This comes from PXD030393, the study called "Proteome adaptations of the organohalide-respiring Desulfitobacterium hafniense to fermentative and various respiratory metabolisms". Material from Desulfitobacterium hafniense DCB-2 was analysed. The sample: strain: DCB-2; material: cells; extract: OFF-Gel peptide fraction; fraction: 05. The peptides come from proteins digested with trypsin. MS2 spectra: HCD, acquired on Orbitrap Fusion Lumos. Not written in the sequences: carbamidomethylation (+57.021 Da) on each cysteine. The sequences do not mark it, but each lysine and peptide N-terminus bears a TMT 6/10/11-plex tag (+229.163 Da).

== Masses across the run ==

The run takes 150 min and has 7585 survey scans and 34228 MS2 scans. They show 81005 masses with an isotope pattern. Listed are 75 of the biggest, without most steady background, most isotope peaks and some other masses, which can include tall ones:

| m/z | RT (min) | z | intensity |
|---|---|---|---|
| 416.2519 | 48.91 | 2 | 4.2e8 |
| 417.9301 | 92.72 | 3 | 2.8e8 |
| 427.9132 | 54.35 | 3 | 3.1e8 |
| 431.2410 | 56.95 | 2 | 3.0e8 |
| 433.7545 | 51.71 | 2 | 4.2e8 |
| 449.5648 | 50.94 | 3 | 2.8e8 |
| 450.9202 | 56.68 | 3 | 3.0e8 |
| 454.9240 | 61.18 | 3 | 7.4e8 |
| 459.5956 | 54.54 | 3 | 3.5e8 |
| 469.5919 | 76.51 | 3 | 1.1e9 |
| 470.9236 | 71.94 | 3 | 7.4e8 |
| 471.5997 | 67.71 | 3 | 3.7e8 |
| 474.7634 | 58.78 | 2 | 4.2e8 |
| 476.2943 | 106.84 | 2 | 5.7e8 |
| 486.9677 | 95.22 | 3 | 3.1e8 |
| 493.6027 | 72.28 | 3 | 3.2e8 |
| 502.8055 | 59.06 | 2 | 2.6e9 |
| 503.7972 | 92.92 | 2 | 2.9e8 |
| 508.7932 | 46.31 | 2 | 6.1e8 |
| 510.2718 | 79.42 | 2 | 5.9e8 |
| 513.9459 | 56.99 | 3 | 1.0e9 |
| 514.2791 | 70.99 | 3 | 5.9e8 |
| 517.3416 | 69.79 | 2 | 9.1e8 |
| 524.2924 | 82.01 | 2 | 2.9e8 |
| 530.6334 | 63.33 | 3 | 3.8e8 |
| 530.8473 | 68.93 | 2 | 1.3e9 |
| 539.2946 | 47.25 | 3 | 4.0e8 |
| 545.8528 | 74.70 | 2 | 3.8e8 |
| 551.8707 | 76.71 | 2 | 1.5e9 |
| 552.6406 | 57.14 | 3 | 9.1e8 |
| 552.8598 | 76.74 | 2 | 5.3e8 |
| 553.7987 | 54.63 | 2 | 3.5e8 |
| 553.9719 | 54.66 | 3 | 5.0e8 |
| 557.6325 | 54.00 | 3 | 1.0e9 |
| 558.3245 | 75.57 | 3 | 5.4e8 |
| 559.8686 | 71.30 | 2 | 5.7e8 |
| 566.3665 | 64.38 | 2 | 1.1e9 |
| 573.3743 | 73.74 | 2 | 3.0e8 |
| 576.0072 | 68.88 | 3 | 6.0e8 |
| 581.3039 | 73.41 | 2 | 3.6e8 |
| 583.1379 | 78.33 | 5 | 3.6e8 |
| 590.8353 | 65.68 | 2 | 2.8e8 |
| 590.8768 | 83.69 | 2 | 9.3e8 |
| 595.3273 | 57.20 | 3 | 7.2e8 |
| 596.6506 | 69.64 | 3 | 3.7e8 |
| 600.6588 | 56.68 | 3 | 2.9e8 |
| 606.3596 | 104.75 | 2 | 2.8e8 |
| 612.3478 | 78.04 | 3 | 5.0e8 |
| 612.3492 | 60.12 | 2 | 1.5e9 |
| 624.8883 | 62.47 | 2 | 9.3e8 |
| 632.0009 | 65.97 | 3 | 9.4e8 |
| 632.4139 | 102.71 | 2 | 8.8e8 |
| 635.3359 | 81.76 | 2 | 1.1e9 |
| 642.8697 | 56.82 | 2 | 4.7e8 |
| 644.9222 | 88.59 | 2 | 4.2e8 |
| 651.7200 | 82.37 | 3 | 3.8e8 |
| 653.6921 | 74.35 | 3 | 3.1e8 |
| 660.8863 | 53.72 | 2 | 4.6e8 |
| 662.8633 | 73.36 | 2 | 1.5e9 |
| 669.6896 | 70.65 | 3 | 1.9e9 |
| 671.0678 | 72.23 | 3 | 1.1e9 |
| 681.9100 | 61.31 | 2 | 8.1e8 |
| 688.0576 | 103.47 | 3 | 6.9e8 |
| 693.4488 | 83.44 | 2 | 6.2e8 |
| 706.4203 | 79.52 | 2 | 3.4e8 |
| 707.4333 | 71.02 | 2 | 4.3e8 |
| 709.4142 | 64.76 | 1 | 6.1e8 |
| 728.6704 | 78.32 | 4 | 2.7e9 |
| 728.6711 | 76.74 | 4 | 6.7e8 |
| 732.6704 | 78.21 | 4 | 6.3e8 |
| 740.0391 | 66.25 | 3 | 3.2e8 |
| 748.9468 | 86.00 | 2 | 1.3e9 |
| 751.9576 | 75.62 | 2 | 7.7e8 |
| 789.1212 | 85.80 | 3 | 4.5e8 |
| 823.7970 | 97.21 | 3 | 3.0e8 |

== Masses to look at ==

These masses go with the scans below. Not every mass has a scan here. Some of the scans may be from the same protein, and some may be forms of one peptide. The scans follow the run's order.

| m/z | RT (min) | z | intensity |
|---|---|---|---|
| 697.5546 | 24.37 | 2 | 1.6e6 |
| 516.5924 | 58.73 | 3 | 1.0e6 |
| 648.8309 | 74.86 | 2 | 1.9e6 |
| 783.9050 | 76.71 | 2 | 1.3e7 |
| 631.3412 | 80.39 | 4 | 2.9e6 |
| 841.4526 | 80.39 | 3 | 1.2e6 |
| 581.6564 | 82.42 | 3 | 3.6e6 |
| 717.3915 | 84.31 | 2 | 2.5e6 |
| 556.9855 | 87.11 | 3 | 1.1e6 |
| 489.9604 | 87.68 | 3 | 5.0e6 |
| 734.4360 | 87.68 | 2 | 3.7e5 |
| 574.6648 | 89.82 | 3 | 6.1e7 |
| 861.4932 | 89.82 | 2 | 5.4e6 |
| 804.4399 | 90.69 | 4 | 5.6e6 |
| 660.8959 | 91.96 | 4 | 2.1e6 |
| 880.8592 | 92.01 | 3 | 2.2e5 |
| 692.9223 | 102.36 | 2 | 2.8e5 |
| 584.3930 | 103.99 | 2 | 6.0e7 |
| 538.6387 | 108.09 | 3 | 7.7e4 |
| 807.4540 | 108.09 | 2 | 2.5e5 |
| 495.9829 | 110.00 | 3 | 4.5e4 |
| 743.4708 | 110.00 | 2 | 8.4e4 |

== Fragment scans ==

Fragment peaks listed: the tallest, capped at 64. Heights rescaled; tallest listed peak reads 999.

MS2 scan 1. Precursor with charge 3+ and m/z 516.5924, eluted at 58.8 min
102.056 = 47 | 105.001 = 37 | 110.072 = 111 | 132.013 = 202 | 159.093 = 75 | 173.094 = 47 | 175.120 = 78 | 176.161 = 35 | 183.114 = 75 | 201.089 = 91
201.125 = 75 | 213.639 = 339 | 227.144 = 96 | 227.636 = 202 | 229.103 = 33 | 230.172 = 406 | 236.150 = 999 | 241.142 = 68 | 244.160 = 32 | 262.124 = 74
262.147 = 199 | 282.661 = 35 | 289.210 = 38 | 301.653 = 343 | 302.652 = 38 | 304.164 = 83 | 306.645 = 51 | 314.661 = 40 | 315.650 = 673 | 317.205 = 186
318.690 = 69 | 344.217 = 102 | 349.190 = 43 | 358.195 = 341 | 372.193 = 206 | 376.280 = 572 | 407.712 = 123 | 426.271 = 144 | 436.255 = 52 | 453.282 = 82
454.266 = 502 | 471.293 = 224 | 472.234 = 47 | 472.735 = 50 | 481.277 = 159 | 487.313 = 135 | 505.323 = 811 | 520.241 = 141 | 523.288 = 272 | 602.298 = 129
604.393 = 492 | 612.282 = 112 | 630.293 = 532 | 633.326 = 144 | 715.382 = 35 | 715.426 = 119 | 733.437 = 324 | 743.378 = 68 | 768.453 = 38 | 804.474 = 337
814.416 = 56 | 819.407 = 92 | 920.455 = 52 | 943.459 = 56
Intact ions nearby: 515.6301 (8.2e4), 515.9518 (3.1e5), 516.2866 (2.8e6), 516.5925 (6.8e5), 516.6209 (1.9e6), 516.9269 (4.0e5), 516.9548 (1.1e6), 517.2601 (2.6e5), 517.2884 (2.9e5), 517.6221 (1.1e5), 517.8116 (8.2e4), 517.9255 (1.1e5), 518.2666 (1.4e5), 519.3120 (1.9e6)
Putative peptide: NHM[Oxidation]TWLSEER (probable)
Peak assignments: 230.172 -> whole tag, 481.277 -> b2, 633.326 -> y5, 520.241 -> y4, 110.072 -> Imm-H, 344.217 -> b1, 819.407 -> y6, 304.164 -> y2, 453.282 -> a2, 175.120 -> y1, 159.093 -> Imm-W, 241.142 -> b2²⁺, 920.455 -> y7, 102.056 -> Imm-E, 314.661 -> b3²⁺

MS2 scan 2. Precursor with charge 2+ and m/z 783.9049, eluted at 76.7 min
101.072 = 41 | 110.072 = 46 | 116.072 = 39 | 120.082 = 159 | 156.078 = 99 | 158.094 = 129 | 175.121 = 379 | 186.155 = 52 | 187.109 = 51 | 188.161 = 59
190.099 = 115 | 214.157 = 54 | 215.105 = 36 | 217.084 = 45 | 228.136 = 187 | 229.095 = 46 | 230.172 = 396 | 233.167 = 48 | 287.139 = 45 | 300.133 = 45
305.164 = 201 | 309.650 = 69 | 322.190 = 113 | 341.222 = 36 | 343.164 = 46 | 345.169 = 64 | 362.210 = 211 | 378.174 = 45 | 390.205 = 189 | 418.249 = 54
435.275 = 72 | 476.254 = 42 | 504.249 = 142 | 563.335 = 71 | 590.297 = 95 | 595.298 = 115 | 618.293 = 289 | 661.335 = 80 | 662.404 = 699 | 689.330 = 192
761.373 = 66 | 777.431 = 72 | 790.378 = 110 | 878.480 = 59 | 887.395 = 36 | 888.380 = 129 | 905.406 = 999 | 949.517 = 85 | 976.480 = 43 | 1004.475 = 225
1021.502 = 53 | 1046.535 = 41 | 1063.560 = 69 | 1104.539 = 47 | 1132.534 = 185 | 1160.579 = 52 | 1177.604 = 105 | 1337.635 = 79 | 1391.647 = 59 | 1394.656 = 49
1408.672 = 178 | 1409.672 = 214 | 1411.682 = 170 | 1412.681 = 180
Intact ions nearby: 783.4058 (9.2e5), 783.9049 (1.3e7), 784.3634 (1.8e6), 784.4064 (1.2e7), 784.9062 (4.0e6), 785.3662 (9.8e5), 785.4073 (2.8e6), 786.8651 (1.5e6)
Putative peptide: CNNATDVQIFR (secure)
Peak assignments: 905.406 -> b6, 662.404 -> y5, 230.172 -> whole tag, 175.121 -> y1, 618.293 -> b3, 1004.475 -> b7, 362.210 -> a1, 305.164 -> y2-NH3, 689.330 -> b4, 390.205 -> b1, 228.136 -> int. VQ, 1132.534 -> b8, 120.082 -> Imm-F, 504.249 -> b2, 158.094 -> y1-NH3, 888.380 -> b6-NH3, 322.190 -> y2, 790.378 -> b5, 1177.604 -> y10, 590.297 -> a3, 949.517 -> y8, 661.335 -> a4, 777.431 -> y6, 435.275 -> y3, 563.335 -> y4, 1063.560 -> y9, 878.480 -> y7, 418.249 -> y3-NH3, 1160.579 -> y10-NH3, 187.109 -> int. DV-CO, 1104.539 -> a8, 343.164 -> int. DVQ, 229.095 -> int. NN, 217.084 -> int. TD, 287.139 -> int. NAT, 300.133 -> int. NNA, 976.480 -> a7, 476.254 -> a2, 1046.535 -> y9-NH3, 101.072 -> Imm-Q, 215.105 -> int. DV, 887.395 -> b6-H2O, 341.222 -> int. VQI

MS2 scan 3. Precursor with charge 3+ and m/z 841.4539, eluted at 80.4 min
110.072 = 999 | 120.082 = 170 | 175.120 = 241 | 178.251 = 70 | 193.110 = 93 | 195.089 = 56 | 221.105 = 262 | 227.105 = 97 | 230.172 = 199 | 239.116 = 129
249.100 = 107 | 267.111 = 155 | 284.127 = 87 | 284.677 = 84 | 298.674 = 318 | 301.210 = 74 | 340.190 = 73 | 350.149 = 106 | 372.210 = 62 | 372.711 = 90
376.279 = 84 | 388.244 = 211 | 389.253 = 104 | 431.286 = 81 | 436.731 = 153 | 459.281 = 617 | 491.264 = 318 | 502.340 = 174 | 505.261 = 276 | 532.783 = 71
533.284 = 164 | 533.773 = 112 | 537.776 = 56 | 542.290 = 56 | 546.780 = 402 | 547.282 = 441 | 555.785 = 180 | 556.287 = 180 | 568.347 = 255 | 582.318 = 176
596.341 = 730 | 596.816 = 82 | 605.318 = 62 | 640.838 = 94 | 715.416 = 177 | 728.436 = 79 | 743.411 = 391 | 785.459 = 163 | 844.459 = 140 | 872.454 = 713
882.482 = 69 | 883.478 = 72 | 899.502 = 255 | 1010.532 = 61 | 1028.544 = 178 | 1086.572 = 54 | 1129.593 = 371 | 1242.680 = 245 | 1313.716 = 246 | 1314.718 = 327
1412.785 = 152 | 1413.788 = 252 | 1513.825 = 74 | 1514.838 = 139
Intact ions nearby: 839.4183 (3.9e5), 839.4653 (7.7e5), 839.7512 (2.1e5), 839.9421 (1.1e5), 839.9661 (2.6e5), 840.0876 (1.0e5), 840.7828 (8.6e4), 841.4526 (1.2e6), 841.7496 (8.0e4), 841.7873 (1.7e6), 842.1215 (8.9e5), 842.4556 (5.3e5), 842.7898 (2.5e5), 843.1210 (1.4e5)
Putative peptide: ASAHFEHTVAITENGPEILTR (secure)
Peak assignments: 110.072 -> Imm-H, 596.341 -> b4, 872.454 -> b6, 459.281 -> b3, 547.282 -> b8-H2O²⁺ isotope, 546.780 -> b8-H2O²⁺, 743.411 -> b5, 1129.593 -> y10, 1314.718 -> y12 isotope, 298.674 -> b4²⁺, 505.261 -> b7²⁺, 221.105 -> int. HT-H2O, 568.347 -> a4, 899.502 -> y8, 1413.788 -> y13 isotope, 1313.716 -> y12, 1242.680 -> y11, 175.120 -> y1, 388.244 -> b2, 230.172 -> whole tag, 556.287 -> b8²⁺ isotope, 555.785 -> b8²⁺, 1028.544 -> y9, 715.416 -> a5, 502.340 -> y4, 120.082 -> Imm-F, 785.459 -> y7, 267.111 -> int. EH, 436.731 -> b6²⁺, 1412.785 -> y13, 844.459 -> a6, 239.116 -> int. HT, 249.100 -> int. EH-H2O, 389.253 -> y3, 227.105 -> int. PE, 640.838 -> b10²⁺, 284.127 -> int. GPE, 431.286 -> a3, 728.436 -> y6, 1513.825 -> y14, 301.210 -> b1, 340.190 -> int. PEI, 883.478 -> y8-NH3 isotope, 882.482 -> y8-NH3, 372.210 -> b5²⁺, 605.318 -> b9²⁺, 1010.532 -> y9-H2O

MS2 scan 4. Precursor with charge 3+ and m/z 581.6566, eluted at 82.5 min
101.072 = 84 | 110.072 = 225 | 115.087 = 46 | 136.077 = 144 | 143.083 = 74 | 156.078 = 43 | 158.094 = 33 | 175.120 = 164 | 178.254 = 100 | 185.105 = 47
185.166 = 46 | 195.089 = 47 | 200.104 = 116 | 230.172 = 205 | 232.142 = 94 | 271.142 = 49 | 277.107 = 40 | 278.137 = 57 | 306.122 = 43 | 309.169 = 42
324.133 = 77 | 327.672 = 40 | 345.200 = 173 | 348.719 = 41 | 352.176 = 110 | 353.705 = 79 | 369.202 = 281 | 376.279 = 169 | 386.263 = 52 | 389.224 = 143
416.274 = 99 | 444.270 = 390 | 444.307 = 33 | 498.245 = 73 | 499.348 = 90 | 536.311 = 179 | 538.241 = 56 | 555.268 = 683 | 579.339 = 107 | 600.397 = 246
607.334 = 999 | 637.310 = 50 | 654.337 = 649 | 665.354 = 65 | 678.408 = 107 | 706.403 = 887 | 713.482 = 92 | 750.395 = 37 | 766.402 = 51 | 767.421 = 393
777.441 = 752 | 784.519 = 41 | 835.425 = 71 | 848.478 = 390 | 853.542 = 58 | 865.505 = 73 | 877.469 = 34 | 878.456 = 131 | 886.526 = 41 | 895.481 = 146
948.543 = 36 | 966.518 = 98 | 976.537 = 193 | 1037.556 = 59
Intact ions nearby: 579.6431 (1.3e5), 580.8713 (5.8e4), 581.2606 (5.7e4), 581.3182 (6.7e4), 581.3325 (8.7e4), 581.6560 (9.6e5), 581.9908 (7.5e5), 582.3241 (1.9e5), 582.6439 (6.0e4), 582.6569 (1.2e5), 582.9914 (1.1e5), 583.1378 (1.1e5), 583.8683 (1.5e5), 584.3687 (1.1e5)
Putative peptide: DVYVAAQLVGEHGR (secure)
Peak assignments: 607.334 -> b3, 706.403 -> b4, 777.441 -> b5, 555.268 -> y5, 654.337 -> y6, 767.421 -> y7, 444.270 -> b2, 848.478 -> b6, 369.202 -> y3, 110.072 -> Imm-H, 230.172 -> whole tag, 976.537 -> b7, 345.200 -> b1, 175.120 -> y1, 895.481 -> y8, 136.077 -> Imm-Y, 878.456 -> y8-NH3, 200.104 -> int. AQ, 352.176 -> y3-NH3, 579.339 -> a3, 678.408 -> a4, 416.274 -> a2, 966.518 -> y9, 232.142 -> y2, 101.072 -> Imm-Q, 324.133 -> int. GEH, 143.083 -> int. AA, 498.245 -> y4, 1037.556 -> y10, 278.137 -> y5²⁺, 538.241 -> y5-NH3, 637.310 -> y6-NH3, 271.142 -> int. AAQ, 195.089 -> int. HG, 185.105 -> y3²⁺, 115.087 -> int. AA-CO, 306.122 -> int. GEH-H2O, 327.672 -> y6²⁺, 750.395 -> y7-NH3, 948.543 -> a7, 877.469 -> y8-H2O, 158.094 -> y1-NH3

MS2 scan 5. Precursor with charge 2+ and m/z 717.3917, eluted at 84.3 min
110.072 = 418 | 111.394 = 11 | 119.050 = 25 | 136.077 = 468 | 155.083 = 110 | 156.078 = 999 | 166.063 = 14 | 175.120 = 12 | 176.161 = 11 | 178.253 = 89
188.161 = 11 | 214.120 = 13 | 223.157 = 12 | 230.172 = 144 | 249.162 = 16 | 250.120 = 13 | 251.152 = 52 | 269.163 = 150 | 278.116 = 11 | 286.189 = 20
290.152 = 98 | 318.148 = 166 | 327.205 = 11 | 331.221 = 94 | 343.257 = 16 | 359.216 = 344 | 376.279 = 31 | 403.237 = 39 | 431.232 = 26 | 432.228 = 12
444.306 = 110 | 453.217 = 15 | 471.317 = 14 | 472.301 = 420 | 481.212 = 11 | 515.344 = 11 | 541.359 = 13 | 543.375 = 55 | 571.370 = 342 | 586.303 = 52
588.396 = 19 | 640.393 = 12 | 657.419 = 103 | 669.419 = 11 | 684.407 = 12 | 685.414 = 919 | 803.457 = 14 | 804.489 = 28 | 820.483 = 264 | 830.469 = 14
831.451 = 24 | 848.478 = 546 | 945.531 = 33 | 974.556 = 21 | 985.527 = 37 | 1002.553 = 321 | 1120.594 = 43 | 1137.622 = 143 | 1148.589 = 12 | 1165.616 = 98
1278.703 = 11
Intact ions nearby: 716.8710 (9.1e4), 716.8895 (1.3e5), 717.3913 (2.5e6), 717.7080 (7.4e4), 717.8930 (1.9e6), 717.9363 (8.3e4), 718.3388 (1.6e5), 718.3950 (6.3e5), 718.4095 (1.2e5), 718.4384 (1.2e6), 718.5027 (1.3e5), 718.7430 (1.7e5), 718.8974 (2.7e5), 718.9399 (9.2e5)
Putative peptide: EIVNYPGYIH (secure)
Peak assignments: 156.078 -> y1, 685.414 -> b4, 848.478 -> b5, 136.077 -> Imm-Y, 472.301 -> b2, 110.072 -> Imm-H, 359.216 -> b1, 571.370 -> b3, 1002.553 -> b7, 820.483 -> a5, 318.148 -> int. YPG, 269.163 -> y2, 230.172 -> whole tag, 1137.622 -> a8, 444.306 -> a2, 155.083 -> int. PG, 657.419 -> a4, 1165.616 -> b8, 331.221 -> a1, 543.375 -> a3, 586.303 -> y5, 251.152 -> y2-H2O, 985.527 -> b7-NH3, 945.531 -> b6, 431.232 -> int. PGYI, 831.451 -> b5-NH3, 974.556 -> a7, 830.469 -> b5-H2O, 250.120 -> int. NY-CO, 214.120 -> int. VN, 432.228 -> y3, 1148.589 -> b8-NH3, 278.116 -> int. NY, 327.205 -> int. IVN, 1278.703 -> b9, 481.212 -> int. YPGY

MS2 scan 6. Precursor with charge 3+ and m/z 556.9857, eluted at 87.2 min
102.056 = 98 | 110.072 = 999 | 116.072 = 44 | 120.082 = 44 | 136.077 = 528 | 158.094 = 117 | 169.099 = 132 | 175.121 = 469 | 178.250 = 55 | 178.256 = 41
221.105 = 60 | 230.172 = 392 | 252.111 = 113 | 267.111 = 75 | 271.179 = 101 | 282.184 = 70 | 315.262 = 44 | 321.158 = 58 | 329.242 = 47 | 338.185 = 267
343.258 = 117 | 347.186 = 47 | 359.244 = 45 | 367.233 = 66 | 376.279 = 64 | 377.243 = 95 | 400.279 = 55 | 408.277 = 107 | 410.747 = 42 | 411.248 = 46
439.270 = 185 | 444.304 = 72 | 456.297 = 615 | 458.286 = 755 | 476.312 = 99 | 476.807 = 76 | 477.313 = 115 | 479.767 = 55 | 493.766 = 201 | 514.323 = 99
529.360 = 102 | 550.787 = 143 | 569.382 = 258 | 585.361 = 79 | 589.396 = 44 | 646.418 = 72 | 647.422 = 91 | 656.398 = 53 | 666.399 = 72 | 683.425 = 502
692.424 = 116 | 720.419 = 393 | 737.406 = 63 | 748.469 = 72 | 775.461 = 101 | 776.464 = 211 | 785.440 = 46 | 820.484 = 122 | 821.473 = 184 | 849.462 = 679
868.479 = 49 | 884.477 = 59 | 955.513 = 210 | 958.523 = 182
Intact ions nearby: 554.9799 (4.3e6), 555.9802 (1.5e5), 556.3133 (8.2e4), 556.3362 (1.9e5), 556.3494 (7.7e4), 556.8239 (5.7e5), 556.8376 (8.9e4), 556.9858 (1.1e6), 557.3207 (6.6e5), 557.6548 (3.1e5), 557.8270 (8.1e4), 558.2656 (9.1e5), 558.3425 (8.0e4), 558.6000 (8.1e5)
Putative peptide: LDVYEHNLPAIR (secure)
Peak assignments: 110.072 -> Imm-H, 458.286 -> b2, 849.462 -> b5, 456.297 -> y4, 136.077 -> Imm-Y, 683.425 -> y6, 175.121 -> y1, 720.419 -> b4, 230.172 -> whole tag, 569.382 -> y5, 493.766 -> b6²⁺, 439.270 -> y4-NH3, 821.473 -> a5, 550.787 -> b7²⁺, 169.099 -> int. PA, 820.484 -> y7, 158.094 -> y1-NH3, 343.258 -> b1, 692.424 -> a4, 252.111 -> int. HN, 529.360 -> a3, 271.179 -> y2-NH3, 102.056 -> Imm-E, 267.111 -> int. EH, 666.399 -> y6-NH3, 282.184 -> int. LPA, 359.244 -> y3, 315.262 -> a1, 410.747 -> y7²⁺

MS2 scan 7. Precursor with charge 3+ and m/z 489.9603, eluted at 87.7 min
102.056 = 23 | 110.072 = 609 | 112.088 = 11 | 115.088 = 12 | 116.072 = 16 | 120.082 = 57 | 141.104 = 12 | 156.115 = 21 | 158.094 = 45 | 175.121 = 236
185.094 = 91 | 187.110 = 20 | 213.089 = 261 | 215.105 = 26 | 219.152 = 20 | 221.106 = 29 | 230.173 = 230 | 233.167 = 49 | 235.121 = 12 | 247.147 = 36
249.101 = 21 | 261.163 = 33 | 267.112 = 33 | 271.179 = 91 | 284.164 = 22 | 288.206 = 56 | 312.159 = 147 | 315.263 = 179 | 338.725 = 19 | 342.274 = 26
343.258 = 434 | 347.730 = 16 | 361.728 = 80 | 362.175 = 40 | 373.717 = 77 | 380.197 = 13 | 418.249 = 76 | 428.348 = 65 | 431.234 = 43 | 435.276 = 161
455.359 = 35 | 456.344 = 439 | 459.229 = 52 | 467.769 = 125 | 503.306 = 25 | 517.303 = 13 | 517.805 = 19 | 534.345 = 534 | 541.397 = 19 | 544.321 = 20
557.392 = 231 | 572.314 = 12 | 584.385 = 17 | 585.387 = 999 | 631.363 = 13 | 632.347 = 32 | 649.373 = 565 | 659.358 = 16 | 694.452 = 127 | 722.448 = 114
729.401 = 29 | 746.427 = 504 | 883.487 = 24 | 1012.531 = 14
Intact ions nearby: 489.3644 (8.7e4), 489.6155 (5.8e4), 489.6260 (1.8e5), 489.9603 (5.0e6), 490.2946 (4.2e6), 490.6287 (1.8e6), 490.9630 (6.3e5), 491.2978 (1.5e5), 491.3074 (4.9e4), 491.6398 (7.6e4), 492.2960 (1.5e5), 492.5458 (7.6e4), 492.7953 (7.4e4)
Putative peptide: IIEHPDVFLR (secure)
Peak assignments: 585.387 -> b3, 110.072 -> Imm-H, 649.373 -> y5, 534.345 -> y4, 746.427 -> y6, 456.344 -> b2, 343.258 -> b1, 213.089 -> int. PD, 175.121 -> y1, 557.392 -> a3, 230.173 -> whole tag, 315.263 -> a1, 435.276 -> y3, 312.159 -> int. PDV, 694.452 -> a4, 467.769 -> b6²⁺, 722.448 -> b4, 185.094 -> int. PD-CO, 271.179 -> y2-NH3, 361.728 -> b4²⁺, 373.717 -> y6²⁺, 418.249 -> y3-NH3, 428.348 -> a2, 120.082 -> Imm-F, 288.206 -> y2, 459.229 -> int. PDVF, 233.167 -> int. FL-CO, 158.094 -> y1-NH3, 362.175 -> int. DVF, 247.147 -> int. VF, 267.112 -> int. EH, 261.163 -> int. FL, 632.347 -> y5-NH3, 729.401 -> y6-NH3, 215.105 -> int. DV, 883.487 -> y7, 102.056 -> Imm-E, 249.101 -> int. EH-H2O, 187.110 -> int. DV-CO, 219.152 -> int. VF-CO, 1012.531 -> y8, 631.363 -> y5-H2O, 517.303 -> b7²⁺, 380.197 -> int. IEH, 235.121 -> int. HP, 572.314 -> int. PDVFL, 112.088 -> Imm-R-NH3

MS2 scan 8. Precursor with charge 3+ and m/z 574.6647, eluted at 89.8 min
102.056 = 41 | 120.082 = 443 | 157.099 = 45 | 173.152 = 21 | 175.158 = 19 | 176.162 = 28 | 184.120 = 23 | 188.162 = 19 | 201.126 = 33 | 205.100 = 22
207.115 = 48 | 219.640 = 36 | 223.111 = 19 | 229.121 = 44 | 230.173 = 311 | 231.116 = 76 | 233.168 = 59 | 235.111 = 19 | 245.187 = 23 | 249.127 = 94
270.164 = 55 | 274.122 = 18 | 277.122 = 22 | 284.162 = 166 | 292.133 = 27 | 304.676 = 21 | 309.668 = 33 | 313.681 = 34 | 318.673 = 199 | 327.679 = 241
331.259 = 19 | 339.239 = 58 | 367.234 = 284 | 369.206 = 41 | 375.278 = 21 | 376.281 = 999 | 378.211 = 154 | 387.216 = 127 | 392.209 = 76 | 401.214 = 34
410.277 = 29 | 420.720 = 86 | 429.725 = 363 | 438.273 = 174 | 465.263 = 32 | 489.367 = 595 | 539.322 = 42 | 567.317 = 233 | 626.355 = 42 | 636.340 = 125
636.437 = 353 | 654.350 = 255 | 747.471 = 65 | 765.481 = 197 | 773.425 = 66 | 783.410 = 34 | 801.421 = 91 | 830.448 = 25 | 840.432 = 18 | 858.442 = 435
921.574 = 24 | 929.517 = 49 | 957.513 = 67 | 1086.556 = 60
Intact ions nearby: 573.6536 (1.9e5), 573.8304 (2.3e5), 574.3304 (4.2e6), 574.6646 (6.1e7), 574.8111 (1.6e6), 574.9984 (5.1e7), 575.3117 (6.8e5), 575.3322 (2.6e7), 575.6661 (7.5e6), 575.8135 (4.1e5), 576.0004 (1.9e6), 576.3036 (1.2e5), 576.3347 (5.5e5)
Putative peptide: HAESFGVEFLK (secure)
Peak assignments: 376.281 -> y1, 489.367 -> y2, 120.082 -> Imm-F, 858.442 -> b6, 429.725 -> b6²⁺, 636.437 -> y3, 230.173 -> whole tag, 367.234 -> b1, 654.350 -> b4, 327.679 -> b4²⁺, 567.317 -> b3, 318.673 -> b4-H2O²⁺, 765.481 -> y4, 438.273 -> b2, 284.162 -> b3²⁺, 636.340 -> b4-H2O, 249.127 -> int. EF-CO, 801.421 -> b5, 420.720 -> b6-H2O²⁺, 392.209 -> b5-H2O²⁺, 957.513 -> b7, 773.425 -> a5, 747.471 -> y4-H2O, 1086.556 -> b8, 339.239 -> a1, 929.517 -> a7, 207.115 -> int. SF-CO, 157.099 -> int. GV, 229.121 -> int. VE, 626.355 -> a4, 539.322 -> a3, 102.056 -> Imm-E, 219.640 -> b2²⁺, 783.410 -> b5-H2O, 401.214 -> b5²⁺, 201.126 -> int. VE-CO, 410.277 -> a2, 292.133 -> int. SFG, 830.448 -> a6, 921.574 -> y6, 245.187 -> y2²⁺, 184.120 -> b1²⁺, 205.100 -> int. FG, 277.122 -> int. EF, 235.111 -> int. SF, 840.432 -> b6-H2O, 274.122 -> int. SFG-H2O

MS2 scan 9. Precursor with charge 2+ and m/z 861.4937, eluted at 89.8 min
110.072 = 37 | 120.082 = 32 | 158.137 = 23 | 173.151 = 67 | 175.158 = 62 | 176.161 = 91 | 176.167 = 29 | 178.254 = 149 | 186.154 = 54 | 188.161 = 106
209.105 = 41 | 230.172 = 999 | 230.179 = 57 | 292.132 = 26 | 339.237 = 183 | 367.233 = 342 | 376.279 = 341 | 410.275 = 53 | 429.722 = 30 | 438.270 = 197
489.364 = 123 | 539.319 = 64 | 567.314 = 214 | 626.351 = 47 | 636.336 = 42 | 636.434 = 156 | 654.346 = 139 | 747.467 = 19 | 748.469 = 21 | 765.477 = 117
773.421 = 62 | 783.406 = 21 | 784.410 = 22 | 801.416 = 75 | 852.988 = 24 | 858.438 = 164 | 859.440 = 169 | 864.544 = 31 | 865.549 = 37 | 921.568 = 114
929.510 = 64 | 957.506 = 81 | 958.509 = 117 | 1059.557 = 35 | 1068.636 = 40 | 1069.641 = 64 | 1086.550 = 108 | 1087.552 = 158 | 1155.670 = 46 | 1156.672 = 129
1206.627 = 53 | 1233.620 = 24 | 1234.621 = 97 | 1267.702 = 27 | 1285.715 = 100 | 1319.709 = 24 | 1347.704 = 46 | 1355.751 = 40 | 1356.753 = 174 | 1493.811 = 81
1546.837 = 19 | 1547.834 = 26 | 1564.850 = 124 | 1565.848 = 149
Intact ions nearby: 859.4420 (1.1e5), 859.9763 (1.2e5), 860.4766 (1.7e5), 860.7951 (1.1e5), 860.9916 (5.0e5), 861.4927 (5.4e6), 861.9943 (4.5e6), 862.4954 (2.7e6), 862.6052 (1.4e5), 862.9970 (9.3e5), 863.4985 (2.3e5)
The same neutral mass as scan 8, in a different charge state and at about the same time. Recurring here: scan 8's b6²⁺, b7, b8, y1, y2, y3, y4 and y6.
Putative peptide: HAESFGVEFLK (secure)
Peak assignments: 230.172 -> whole tag, 367.233 -> b1, 376.279 -> y1, 567.314 -> b3, 438.270 -> b2, 339.237 -> a1, 859.440 -> b6 isotope, 858.438 -> b6, 636.434 -> y3, 654.346 -> b4, 489.364 -> y2, 765.477 -> y4, 921.568 -> y6, 1086.550 -> b8, 957.506 -> b7, 801.416 -> b5, 929.510 -> a7, 539.319 -> a3, 773.421 -> a5, 410.275 -> a2, 626.351 -> a4, 1155.670 -> y8, 636.336 -> b4-H2O, 1068.636 -> y7, 1355.751 -> y10, 110.072 -> Imm-H, 120.082 -> Imm-F, 864.544 -> y5, 429.722 -> b6²⁺, 292.132 -> int. SFG, 1233.620 -> b9, 783.406 -> b5-H2O, 747.467 -> y4-H2O

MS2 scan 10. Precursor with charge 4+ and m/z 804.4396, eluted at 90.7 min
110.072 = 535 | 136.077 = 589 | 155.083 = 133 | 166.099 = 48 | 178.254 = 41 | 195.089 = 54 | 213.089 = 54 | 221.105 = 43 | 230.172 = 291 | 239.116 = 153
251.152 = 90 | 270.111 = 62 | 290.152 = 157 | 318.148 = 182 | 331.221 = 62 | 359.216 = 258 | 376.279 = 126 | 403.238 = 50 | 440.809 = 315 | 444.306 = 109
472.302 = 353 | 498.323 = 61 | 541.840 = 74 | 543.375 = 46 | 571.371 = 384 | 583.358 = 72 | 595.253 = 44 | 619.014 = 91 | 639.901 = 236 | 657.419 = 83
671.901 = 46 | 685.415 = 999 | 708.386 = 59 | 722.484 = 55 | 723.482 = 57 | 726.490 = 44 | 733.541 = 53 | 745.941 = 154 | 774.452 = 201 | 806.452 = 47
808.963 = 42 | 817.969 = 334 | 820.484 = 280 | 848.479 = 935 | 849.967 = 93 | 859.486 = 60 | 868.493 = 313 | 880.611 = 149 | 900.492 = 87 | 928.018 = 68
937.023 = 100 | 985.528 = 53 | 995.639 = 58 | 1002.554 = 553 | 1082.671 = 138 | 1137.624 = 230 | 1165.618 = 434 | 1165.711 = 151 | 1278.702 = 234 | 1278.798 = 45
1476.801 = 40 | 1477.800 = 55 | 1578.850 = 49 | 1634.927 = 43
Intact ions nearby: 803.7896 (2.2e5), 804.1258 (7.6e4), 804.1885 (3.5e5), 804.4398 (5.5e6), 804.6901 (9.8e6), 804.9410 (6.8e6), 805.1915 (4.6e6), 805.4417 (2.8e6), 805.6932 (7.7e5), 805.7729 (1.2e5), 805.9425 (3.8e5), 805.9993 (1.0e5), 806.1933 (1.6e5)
Relative to scan 5, the neutral mass is about 1780.96 Da heavier. Shared peaks include scan 5's b1, b2, b3, b4, b5, b7, b8 and b9.
Putative peptide: EIVNYPGYIHTSGPDLM[Oxidation]SDFKK (secure)
Peak assignments: 685.415 -> b4, 848.479 -> b5, 136.077 -> Imm-Y, 1002.554 -> b7, 110.072 -> Imm-H, 1165.618 -> b8, 571.371 -> b3, 472.302 -> b2, 817.969 -> y11-CH4SO²⁺, 440.809 -> y3²⁺, 868.493 -> y12-CH4SO²⁺, 230.172 -> whole tag, 820.484 -> a5, 359.216 -> b1, 639.901 -> y7-CH4SO²⁺, 1278.702 -> b9, 1137.624 -> a8, 774.452 -> y10-CH4SO²⁺, 318.148 -> int. YPG, 239.116 -> int. HT, 1165.711 -> y6-CH4SO, 880.611 -> y3, 1082.671 -> y5, 155.083 -> int. PG, 376.279 -> y1, 444.306 -> a2, 849.967 -> y11²⁺, 251.152 -> int. IH, 900.492 -> y12²⁺, 657.419 -> a4, 541.840 -> y5²⁺, 270.111 -> int. GPD, 331.221 -> a1, 498.323 -> y4²⁺, 708.386 -> b10²⁺, 995.639 -> y4, 213.089 -> int. PD, 985.528 -> b7-NH3, 733.541 -> y2, 806.452 -> y10²⁺, 671.901 -> y7²⁺, 543.375 -> a3, 1278.798 -> y7-CH4SO, 221.105 -> int. HT-H2O, 1634.927 -> y11-CH4SO

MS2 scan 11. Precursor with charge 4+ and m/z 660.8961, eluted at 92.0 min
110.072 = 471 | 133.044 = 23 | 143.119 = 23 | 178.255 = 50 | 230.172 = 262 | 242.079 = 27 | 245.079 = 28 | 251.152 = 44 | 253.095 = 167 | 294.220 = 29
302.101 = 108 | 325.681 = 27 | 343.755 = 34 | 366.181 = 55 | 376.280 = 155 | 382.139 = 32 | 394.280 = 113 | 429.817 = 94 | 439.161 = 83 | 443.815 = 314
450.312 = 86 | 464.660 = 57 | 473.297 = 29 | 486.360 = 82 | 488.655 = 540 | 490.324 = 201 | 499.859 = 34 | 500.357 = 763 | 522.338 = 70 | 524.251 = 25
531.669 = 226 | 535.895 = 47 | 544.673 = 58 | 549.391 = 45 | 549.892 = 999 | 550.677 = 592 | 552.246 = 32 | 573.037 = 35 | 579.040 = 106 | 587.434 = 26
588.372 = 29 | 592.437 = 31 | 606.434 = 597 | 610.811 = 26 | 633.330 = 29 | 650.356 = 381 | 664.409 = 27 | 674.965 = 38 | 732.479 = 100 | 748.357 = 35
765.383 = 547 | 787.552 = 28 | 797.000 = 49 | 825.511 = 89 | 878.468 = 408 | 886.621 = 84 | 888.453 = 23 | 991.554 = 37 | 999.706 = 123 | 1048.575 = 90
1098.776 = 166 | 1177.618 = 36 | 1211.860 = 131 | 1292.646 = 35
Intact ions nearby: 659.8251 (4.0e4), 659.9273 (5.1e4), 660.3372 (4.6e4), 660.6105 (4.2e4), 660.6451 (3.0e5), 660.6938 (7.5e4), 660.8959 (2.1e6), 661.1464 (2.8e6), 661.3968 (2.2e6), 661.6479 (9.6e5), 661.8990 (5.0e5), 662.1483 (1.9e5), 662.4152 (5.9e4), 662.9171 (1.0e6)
Putative peptide: KVTVIVLHDEGILDCNK (secure)
Peak assignments: 549.892 -> b6²⁺, 500.357 -> b5²⁺, 606.434 -> b7²⁺, 550.677 -> b11³⁺, 765.383 -> y4, 488.655 -> b9³⁺, 110.072 -> Imm-H, 878.468 -> y5, 650.356 -> y3, 443.815 -> b4²⁺, 230.172 -> whole tag, 531.669 -> b10³⁺, 490.324 -> y2, 253.095 -> int. HD, 1098.776 -> b6, 376.280 -> y1, 1211.860 -> b7, 999.706 -> b5, 394.280 -> b3²⁺, 302.101 -> int. DEG, 732.479 -> b9²⁺, 1048.575 -> y7, 825.511 -> b11²⁺, 450.312 -> b8³⁺, 886.621 -> b4, 439.161 -> int. HDEG, 366.181 -> int. LHD, 797.000 -> b10²⁺, 251.152 -> int. LH, 674.965 -> b8²⁺, 991.554 -> y6, 1177.618 -> y8, 1292.646 -> y9, 748.357 -> y4-NH3, 343.755 -> b2²⁺, 382.139 -> int. HDE, 633.330 -> y3-NH3, 588.372 -> b12³⁺, 294.220 -> b1²⁺, 473.297 -> y2-NH3, 245.079 -> int. DE, 787.552 -> b3, 325.681 -> y3²⁺, 664.409 -> b14³⁺, 587.434 -> b1, 133.044 -> Imm-C(cam)

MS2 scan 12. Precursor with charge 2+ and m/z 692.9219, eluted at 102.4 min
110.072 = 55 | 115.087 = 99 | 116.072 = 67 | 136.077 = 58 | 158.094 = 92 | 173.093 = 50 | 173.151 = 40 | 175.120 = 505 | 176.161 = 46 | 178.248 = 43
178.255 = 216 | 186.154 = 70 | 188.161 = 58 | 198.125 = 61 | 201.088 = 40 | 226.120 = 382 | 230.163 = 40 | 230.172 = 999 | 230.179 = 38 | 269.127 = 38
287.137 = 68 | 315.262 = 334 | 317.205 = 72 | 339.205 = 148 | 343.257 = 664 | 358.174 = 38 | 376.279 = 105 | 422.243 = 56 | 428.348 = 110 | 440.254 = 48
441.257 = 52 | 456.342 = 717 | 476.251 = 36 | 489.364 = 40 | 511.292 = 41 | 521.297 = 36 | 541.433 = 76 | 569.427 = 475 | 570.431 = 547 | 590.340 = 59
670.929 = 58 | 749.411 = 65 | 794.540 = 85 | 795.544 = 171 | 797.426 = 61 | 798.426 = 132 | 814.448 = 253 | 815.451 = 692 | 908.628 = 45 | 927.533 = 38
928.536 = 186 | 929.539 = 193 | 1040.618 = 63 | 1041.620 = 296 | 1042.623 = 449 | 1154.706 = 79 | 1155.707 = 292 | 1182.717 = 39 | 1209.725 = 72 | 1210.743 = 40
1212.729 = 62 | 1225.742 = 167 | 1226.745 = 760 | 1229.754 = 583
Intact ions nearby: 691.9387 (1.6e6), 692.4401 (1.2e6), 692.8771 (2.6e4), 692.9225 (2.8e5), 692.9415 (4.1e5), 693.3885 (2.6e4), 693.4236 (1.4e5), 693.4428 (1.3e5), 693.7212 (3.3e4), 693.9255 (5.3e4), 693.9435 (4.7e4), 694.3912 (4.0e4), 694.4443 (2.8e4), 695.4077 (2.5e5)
Compared with scan 8, the neutral mass is about 337.14 Da lighter. The peaks in common include scan 8's y1 and y2. Moved by the same mass: that scan's b4 to 317.205 (b1 here), b6 to 521.297 (b3 here), b8 to 749.411 (b5 here).
Putative peptide: SFGVEFLK (uncertain)
Peak assignments: 230.172 -> whole tag, 376.279 -> y1, 317.205 -> b1, 749.411 -> b5, 489.364 -> y2, 521.297 -> b3

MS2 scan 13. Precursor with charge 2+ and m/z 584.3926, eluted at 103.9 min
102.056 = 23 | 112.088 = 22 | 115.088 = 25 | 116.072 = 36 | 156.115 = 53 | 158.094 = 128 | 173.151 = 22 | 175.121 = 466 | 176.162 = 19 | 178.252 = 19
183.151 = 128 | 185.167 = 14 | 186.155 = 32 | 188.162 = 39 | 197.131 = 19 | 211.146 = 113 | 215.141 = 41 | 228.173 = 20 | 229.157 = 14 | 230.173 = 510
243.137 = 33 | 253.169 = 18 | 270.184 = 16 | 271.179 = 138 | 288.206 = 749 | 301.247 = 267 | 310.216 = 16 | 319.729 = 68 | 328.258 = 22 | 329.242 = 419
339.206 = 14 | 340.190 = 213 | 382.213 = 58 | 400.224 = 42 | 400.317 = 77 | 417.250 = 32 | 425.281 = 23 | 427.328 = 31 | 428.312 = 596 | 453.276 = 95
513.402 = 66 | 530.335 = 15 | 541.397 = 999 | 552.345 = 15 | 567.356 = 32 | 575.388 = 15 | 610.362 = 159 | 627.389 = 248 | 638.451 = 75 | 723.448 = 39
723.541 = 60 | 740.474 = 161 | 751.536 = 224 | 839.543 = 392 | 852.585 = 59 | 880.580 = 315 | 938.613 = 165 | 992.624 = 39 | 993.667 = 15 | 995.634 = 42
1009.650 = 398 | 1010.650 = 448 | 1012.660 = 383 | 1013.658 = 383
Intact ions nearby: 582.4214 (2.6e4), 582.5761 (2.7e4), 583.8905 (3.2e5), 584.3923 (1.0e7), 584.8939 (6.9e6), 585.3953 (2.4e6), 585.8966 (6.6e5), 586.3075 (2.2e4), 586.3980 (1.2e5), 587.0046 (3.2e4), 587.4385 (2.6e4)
Putative peptide: VVLPIELR (secure)
Peak assignments: 541.397 -> b3, 288.206 -> y2, 428.312 -> b2, 230.173 -> whole tag, 175.121 -> y1, 329.242 -> b1, 839.543 -> y7, 880.580 -> b6, 301.247 -> a1, 627.389 -> y5, 751.536 -> b5, 340.190 -> int. PIE, 740.474 -> y6, 610.362 -> y5-NH3, 271.179 -> y2-NH3, 158.094 -> y1-NH3, 183.151 -> int. LP-CO, 211.146 -> int. LP, 453.276 -> int. LPIE, 400.317 -> a2, 638.451 -> b4, 513.402 -> a3, 723.541 -> a5, 852.585 -> a6, 400.224 -> y3-NH3, 215.141 -> int. IE-CO, 723.448 -> y6-NH3, 243.137 -> int. IE, 417.250 -> y3, 102.056 -> Imm-E, 112.088 -> Imm-R-NH3, 310.216 -> int. VLP, 575.388 -> p-H2O²⁺, 993.667 -> b7, 530.335 -> y4

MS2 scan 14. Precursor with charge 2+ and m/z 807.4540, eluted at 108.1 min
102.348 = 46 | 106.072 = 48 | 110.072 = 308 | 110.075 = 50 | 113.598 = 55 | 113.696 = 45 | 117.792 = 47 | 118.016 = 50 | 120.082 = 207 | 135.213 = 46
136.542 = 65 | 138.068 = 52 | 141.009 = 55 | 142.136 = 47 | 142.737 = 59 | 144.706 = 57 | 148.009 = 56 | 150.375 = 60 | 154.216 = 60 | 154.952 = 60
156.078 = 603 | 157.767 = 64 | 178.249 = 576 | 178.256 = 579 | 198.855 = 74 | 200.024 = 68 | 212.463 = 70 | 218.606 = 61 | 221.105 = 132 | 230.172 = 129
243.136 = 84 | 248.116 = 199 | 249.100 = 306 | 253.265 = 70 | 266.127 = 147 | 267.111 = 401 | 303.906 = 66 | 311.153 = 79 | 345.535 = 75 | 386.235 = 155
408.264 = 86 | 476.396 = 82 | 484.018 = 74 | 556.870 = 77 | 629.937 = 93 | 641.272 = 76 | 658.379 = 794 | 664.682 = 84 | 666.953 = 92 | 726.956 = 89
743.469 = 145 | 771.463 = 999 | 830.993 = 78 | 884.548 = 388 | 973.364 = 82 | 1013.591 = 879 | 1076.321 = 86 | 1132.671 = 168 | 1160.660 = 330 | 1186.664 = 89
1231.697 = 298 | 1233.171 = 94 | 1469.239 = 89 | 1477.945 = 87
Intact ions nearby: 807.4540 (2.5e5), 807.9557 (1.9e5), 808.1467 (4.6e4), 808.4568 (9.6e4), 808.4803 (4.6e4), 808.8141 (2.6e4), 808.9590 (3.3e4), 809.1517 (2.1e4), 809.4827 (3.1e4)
Putative peptide: GIGSNLIEFAVQH (secure)
Peak assignments: 771.463 -> b6, 1013.591 -> b8, 658.379 -> b5, 156.078 -> y1, 267.111 -> y2-NH3, 884.548 -> b7, 1160.660 -> b9, 110.072 -> Imm-H, 1231.697 -> b10, 120.082 -> Imm-F, 1132.671 -> a9, 266.127 -> y2-H2O, 743.469 -> a6, 230.172 -> whole tag, 243.136 -> int. IE, 138.068 -> y1-H2O

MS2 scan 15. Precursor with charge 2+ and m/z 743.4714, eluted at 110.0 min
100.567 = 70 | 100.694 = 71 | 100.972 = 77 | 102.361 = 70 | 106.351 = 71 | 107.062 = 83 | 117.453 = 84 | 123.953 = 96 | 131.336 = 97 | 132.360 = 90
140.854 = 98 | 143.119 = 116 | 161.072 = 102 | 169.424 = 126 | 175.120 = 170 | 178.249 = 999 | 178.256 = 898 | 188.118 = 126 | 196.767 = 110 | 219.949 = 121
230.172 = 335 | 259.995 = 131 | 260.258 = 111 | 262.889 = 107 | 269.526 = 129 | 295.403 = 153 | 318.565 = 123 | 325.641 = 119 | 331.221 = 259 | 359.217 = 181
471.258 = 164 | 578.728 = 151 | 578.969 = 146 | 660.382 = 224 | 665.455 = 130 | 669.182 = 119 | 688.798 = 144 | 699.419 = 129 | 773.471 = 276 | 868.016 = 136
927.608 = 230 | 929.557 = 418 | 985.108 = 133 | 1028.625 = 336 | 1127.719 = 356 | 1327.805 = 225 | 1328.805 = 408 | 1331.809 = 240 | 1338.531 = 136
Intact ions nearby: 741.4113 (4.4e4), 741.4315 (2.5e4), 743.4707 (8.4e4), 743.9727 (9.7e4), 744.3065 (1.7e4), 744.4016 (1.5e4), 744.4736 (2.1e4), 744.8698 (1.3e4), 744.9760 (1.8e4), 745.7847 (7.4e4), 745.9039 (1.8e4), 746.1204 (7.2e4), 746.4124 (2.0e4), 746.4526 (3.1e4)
Putative peptide: ELSTIVGVIAVR (secure)
Peak assignments: 929.557 -> b7, 1127.719 -> y11, 1028.625 -> b8, 230.172 -> whole tag, 773.471 -> b5, 331.221 -> a1, 927.608 -> y9, 660.382 -> b4, 359.217 -> b1, 175.120 -> y1

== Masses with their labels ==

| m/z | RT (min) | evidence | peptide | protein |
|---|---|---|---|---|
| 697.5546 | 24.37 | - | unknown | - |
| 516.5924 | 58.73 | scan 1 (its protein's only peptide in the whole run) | NHM[Oxidation]TWLSEER | histidine kinase (B8FRJ4) (rests on one peptide) |
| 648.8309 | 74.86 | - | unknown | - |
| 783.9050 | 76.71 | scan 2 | CNNATDVQIFR | Transcriptional regulator, AbrB family (B8FY29) |
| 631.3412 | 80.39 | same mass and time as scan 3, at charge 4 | ASAHFEHTVAITENGPEILTR | map |
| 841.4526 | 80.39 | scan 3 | ASAHFEHTVAITENGPEILTR | map |
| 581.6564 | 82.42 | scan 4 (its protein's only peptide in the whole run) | DVYVAAQLVGEHGR | Arsenite methyltransferase (B8G075) (rests on one peptide) |
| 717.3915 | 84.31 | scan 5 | EIVNYPGYIH | FAD-dependent pyridine nucleotide-disulphide oxidoreductase (B8FX28) |
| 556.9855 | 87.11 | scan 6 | LDVYEHNLPAIR | GCN5-related N-acetyltransferase (B8FRZ0) |
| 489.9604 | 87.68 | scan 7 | IIEHPDVFLR | ACT domain-containing protein (B8G091) |
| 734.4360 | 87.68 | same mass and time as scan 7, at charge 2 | IIEHPDVFLR | ACT domain-containing protein (B8G091) |
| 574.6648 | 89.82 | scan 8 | HAESFGVEFLK | FAD-dependent pyridine nucleotide-disulphide oxidoreductase (B8FX28) |
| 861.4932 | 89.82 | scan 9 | HAESFGVEFLK | FAD-dependent pyridine nucleotide-disulphide oxidoreductase (B8FX28) |
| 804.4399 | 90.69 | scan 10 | EIVNYPGYIHTSGPDLM[Oxidation]SDFKK | FAD-dependent pyridine nucleotide-disulphide oxidoreductase (B8FX28) |
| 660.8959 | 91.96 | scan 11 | KVTVIVLHDEGILDCNK | FAD-dependent pyridine nucleotide-disulphide oxidoreductase (B8FX28) |
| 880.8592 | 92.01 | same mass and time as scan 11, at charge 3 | KVTVIVLHDEGILDCNK | FAD-dependent pyridine nucleotide-disulphide oxidoreductase (B8FX28) |
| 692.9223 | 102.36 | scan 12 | SFGVEFLK (uncertain) | FAD-dependent pyridine nucleotide-disulphide oxidoreductase (B8FX28), if the peptide is right |
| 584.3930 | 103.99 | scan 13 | VVLPIELR | Transcriptional regulator, AbrB family (B8FY29) |
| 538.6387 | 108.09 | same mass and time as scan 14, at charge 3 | GIGSNLIEFAVQH | GCN5-related N-acetyltransferase (B8FRZ0) |
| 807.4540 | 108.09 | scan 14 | GIGSNLIEFAVQH | GCN5-related N-acetyltransferase (B8FRZ0) |
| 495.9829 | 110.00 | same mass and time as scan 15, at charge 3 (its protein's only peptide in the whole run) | ELSTIVGVIAVR | Major facilitator superfamily MFS_1 (B8FWZ4) (rests on one peptide) |
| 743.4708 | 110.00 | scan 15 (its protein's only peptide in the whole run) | ELSTIVGVIAVR | Major facilitator superfamily MFS_1 (B8FWZ4) (rests on one peptide) |

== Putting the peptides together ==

- Scans 2 and 13: 2 peptides of Transcriptional regulator, AbrB family (Dhaf_0065, B8FY29). These scans cover residues 16-23 and 55-65 of its 89 residues.
- Scans 5, 8, 9, 10 and 11: 4 peptides of FAD-dependent pyridine nucleotide-disulphide oxidoreductase (Dhaf_0851, B8FX28). These scans cover residues 47-79 and 169-185 of its 406 residues. Scan 12 may belong here too.
- Scans 6 and 14: 2 peptides of GCN5-related N-acetyltransferase (Dhaf_2092, B8FRZ0). These scans cover residues 109-121 and 132-143 of its 175 residues.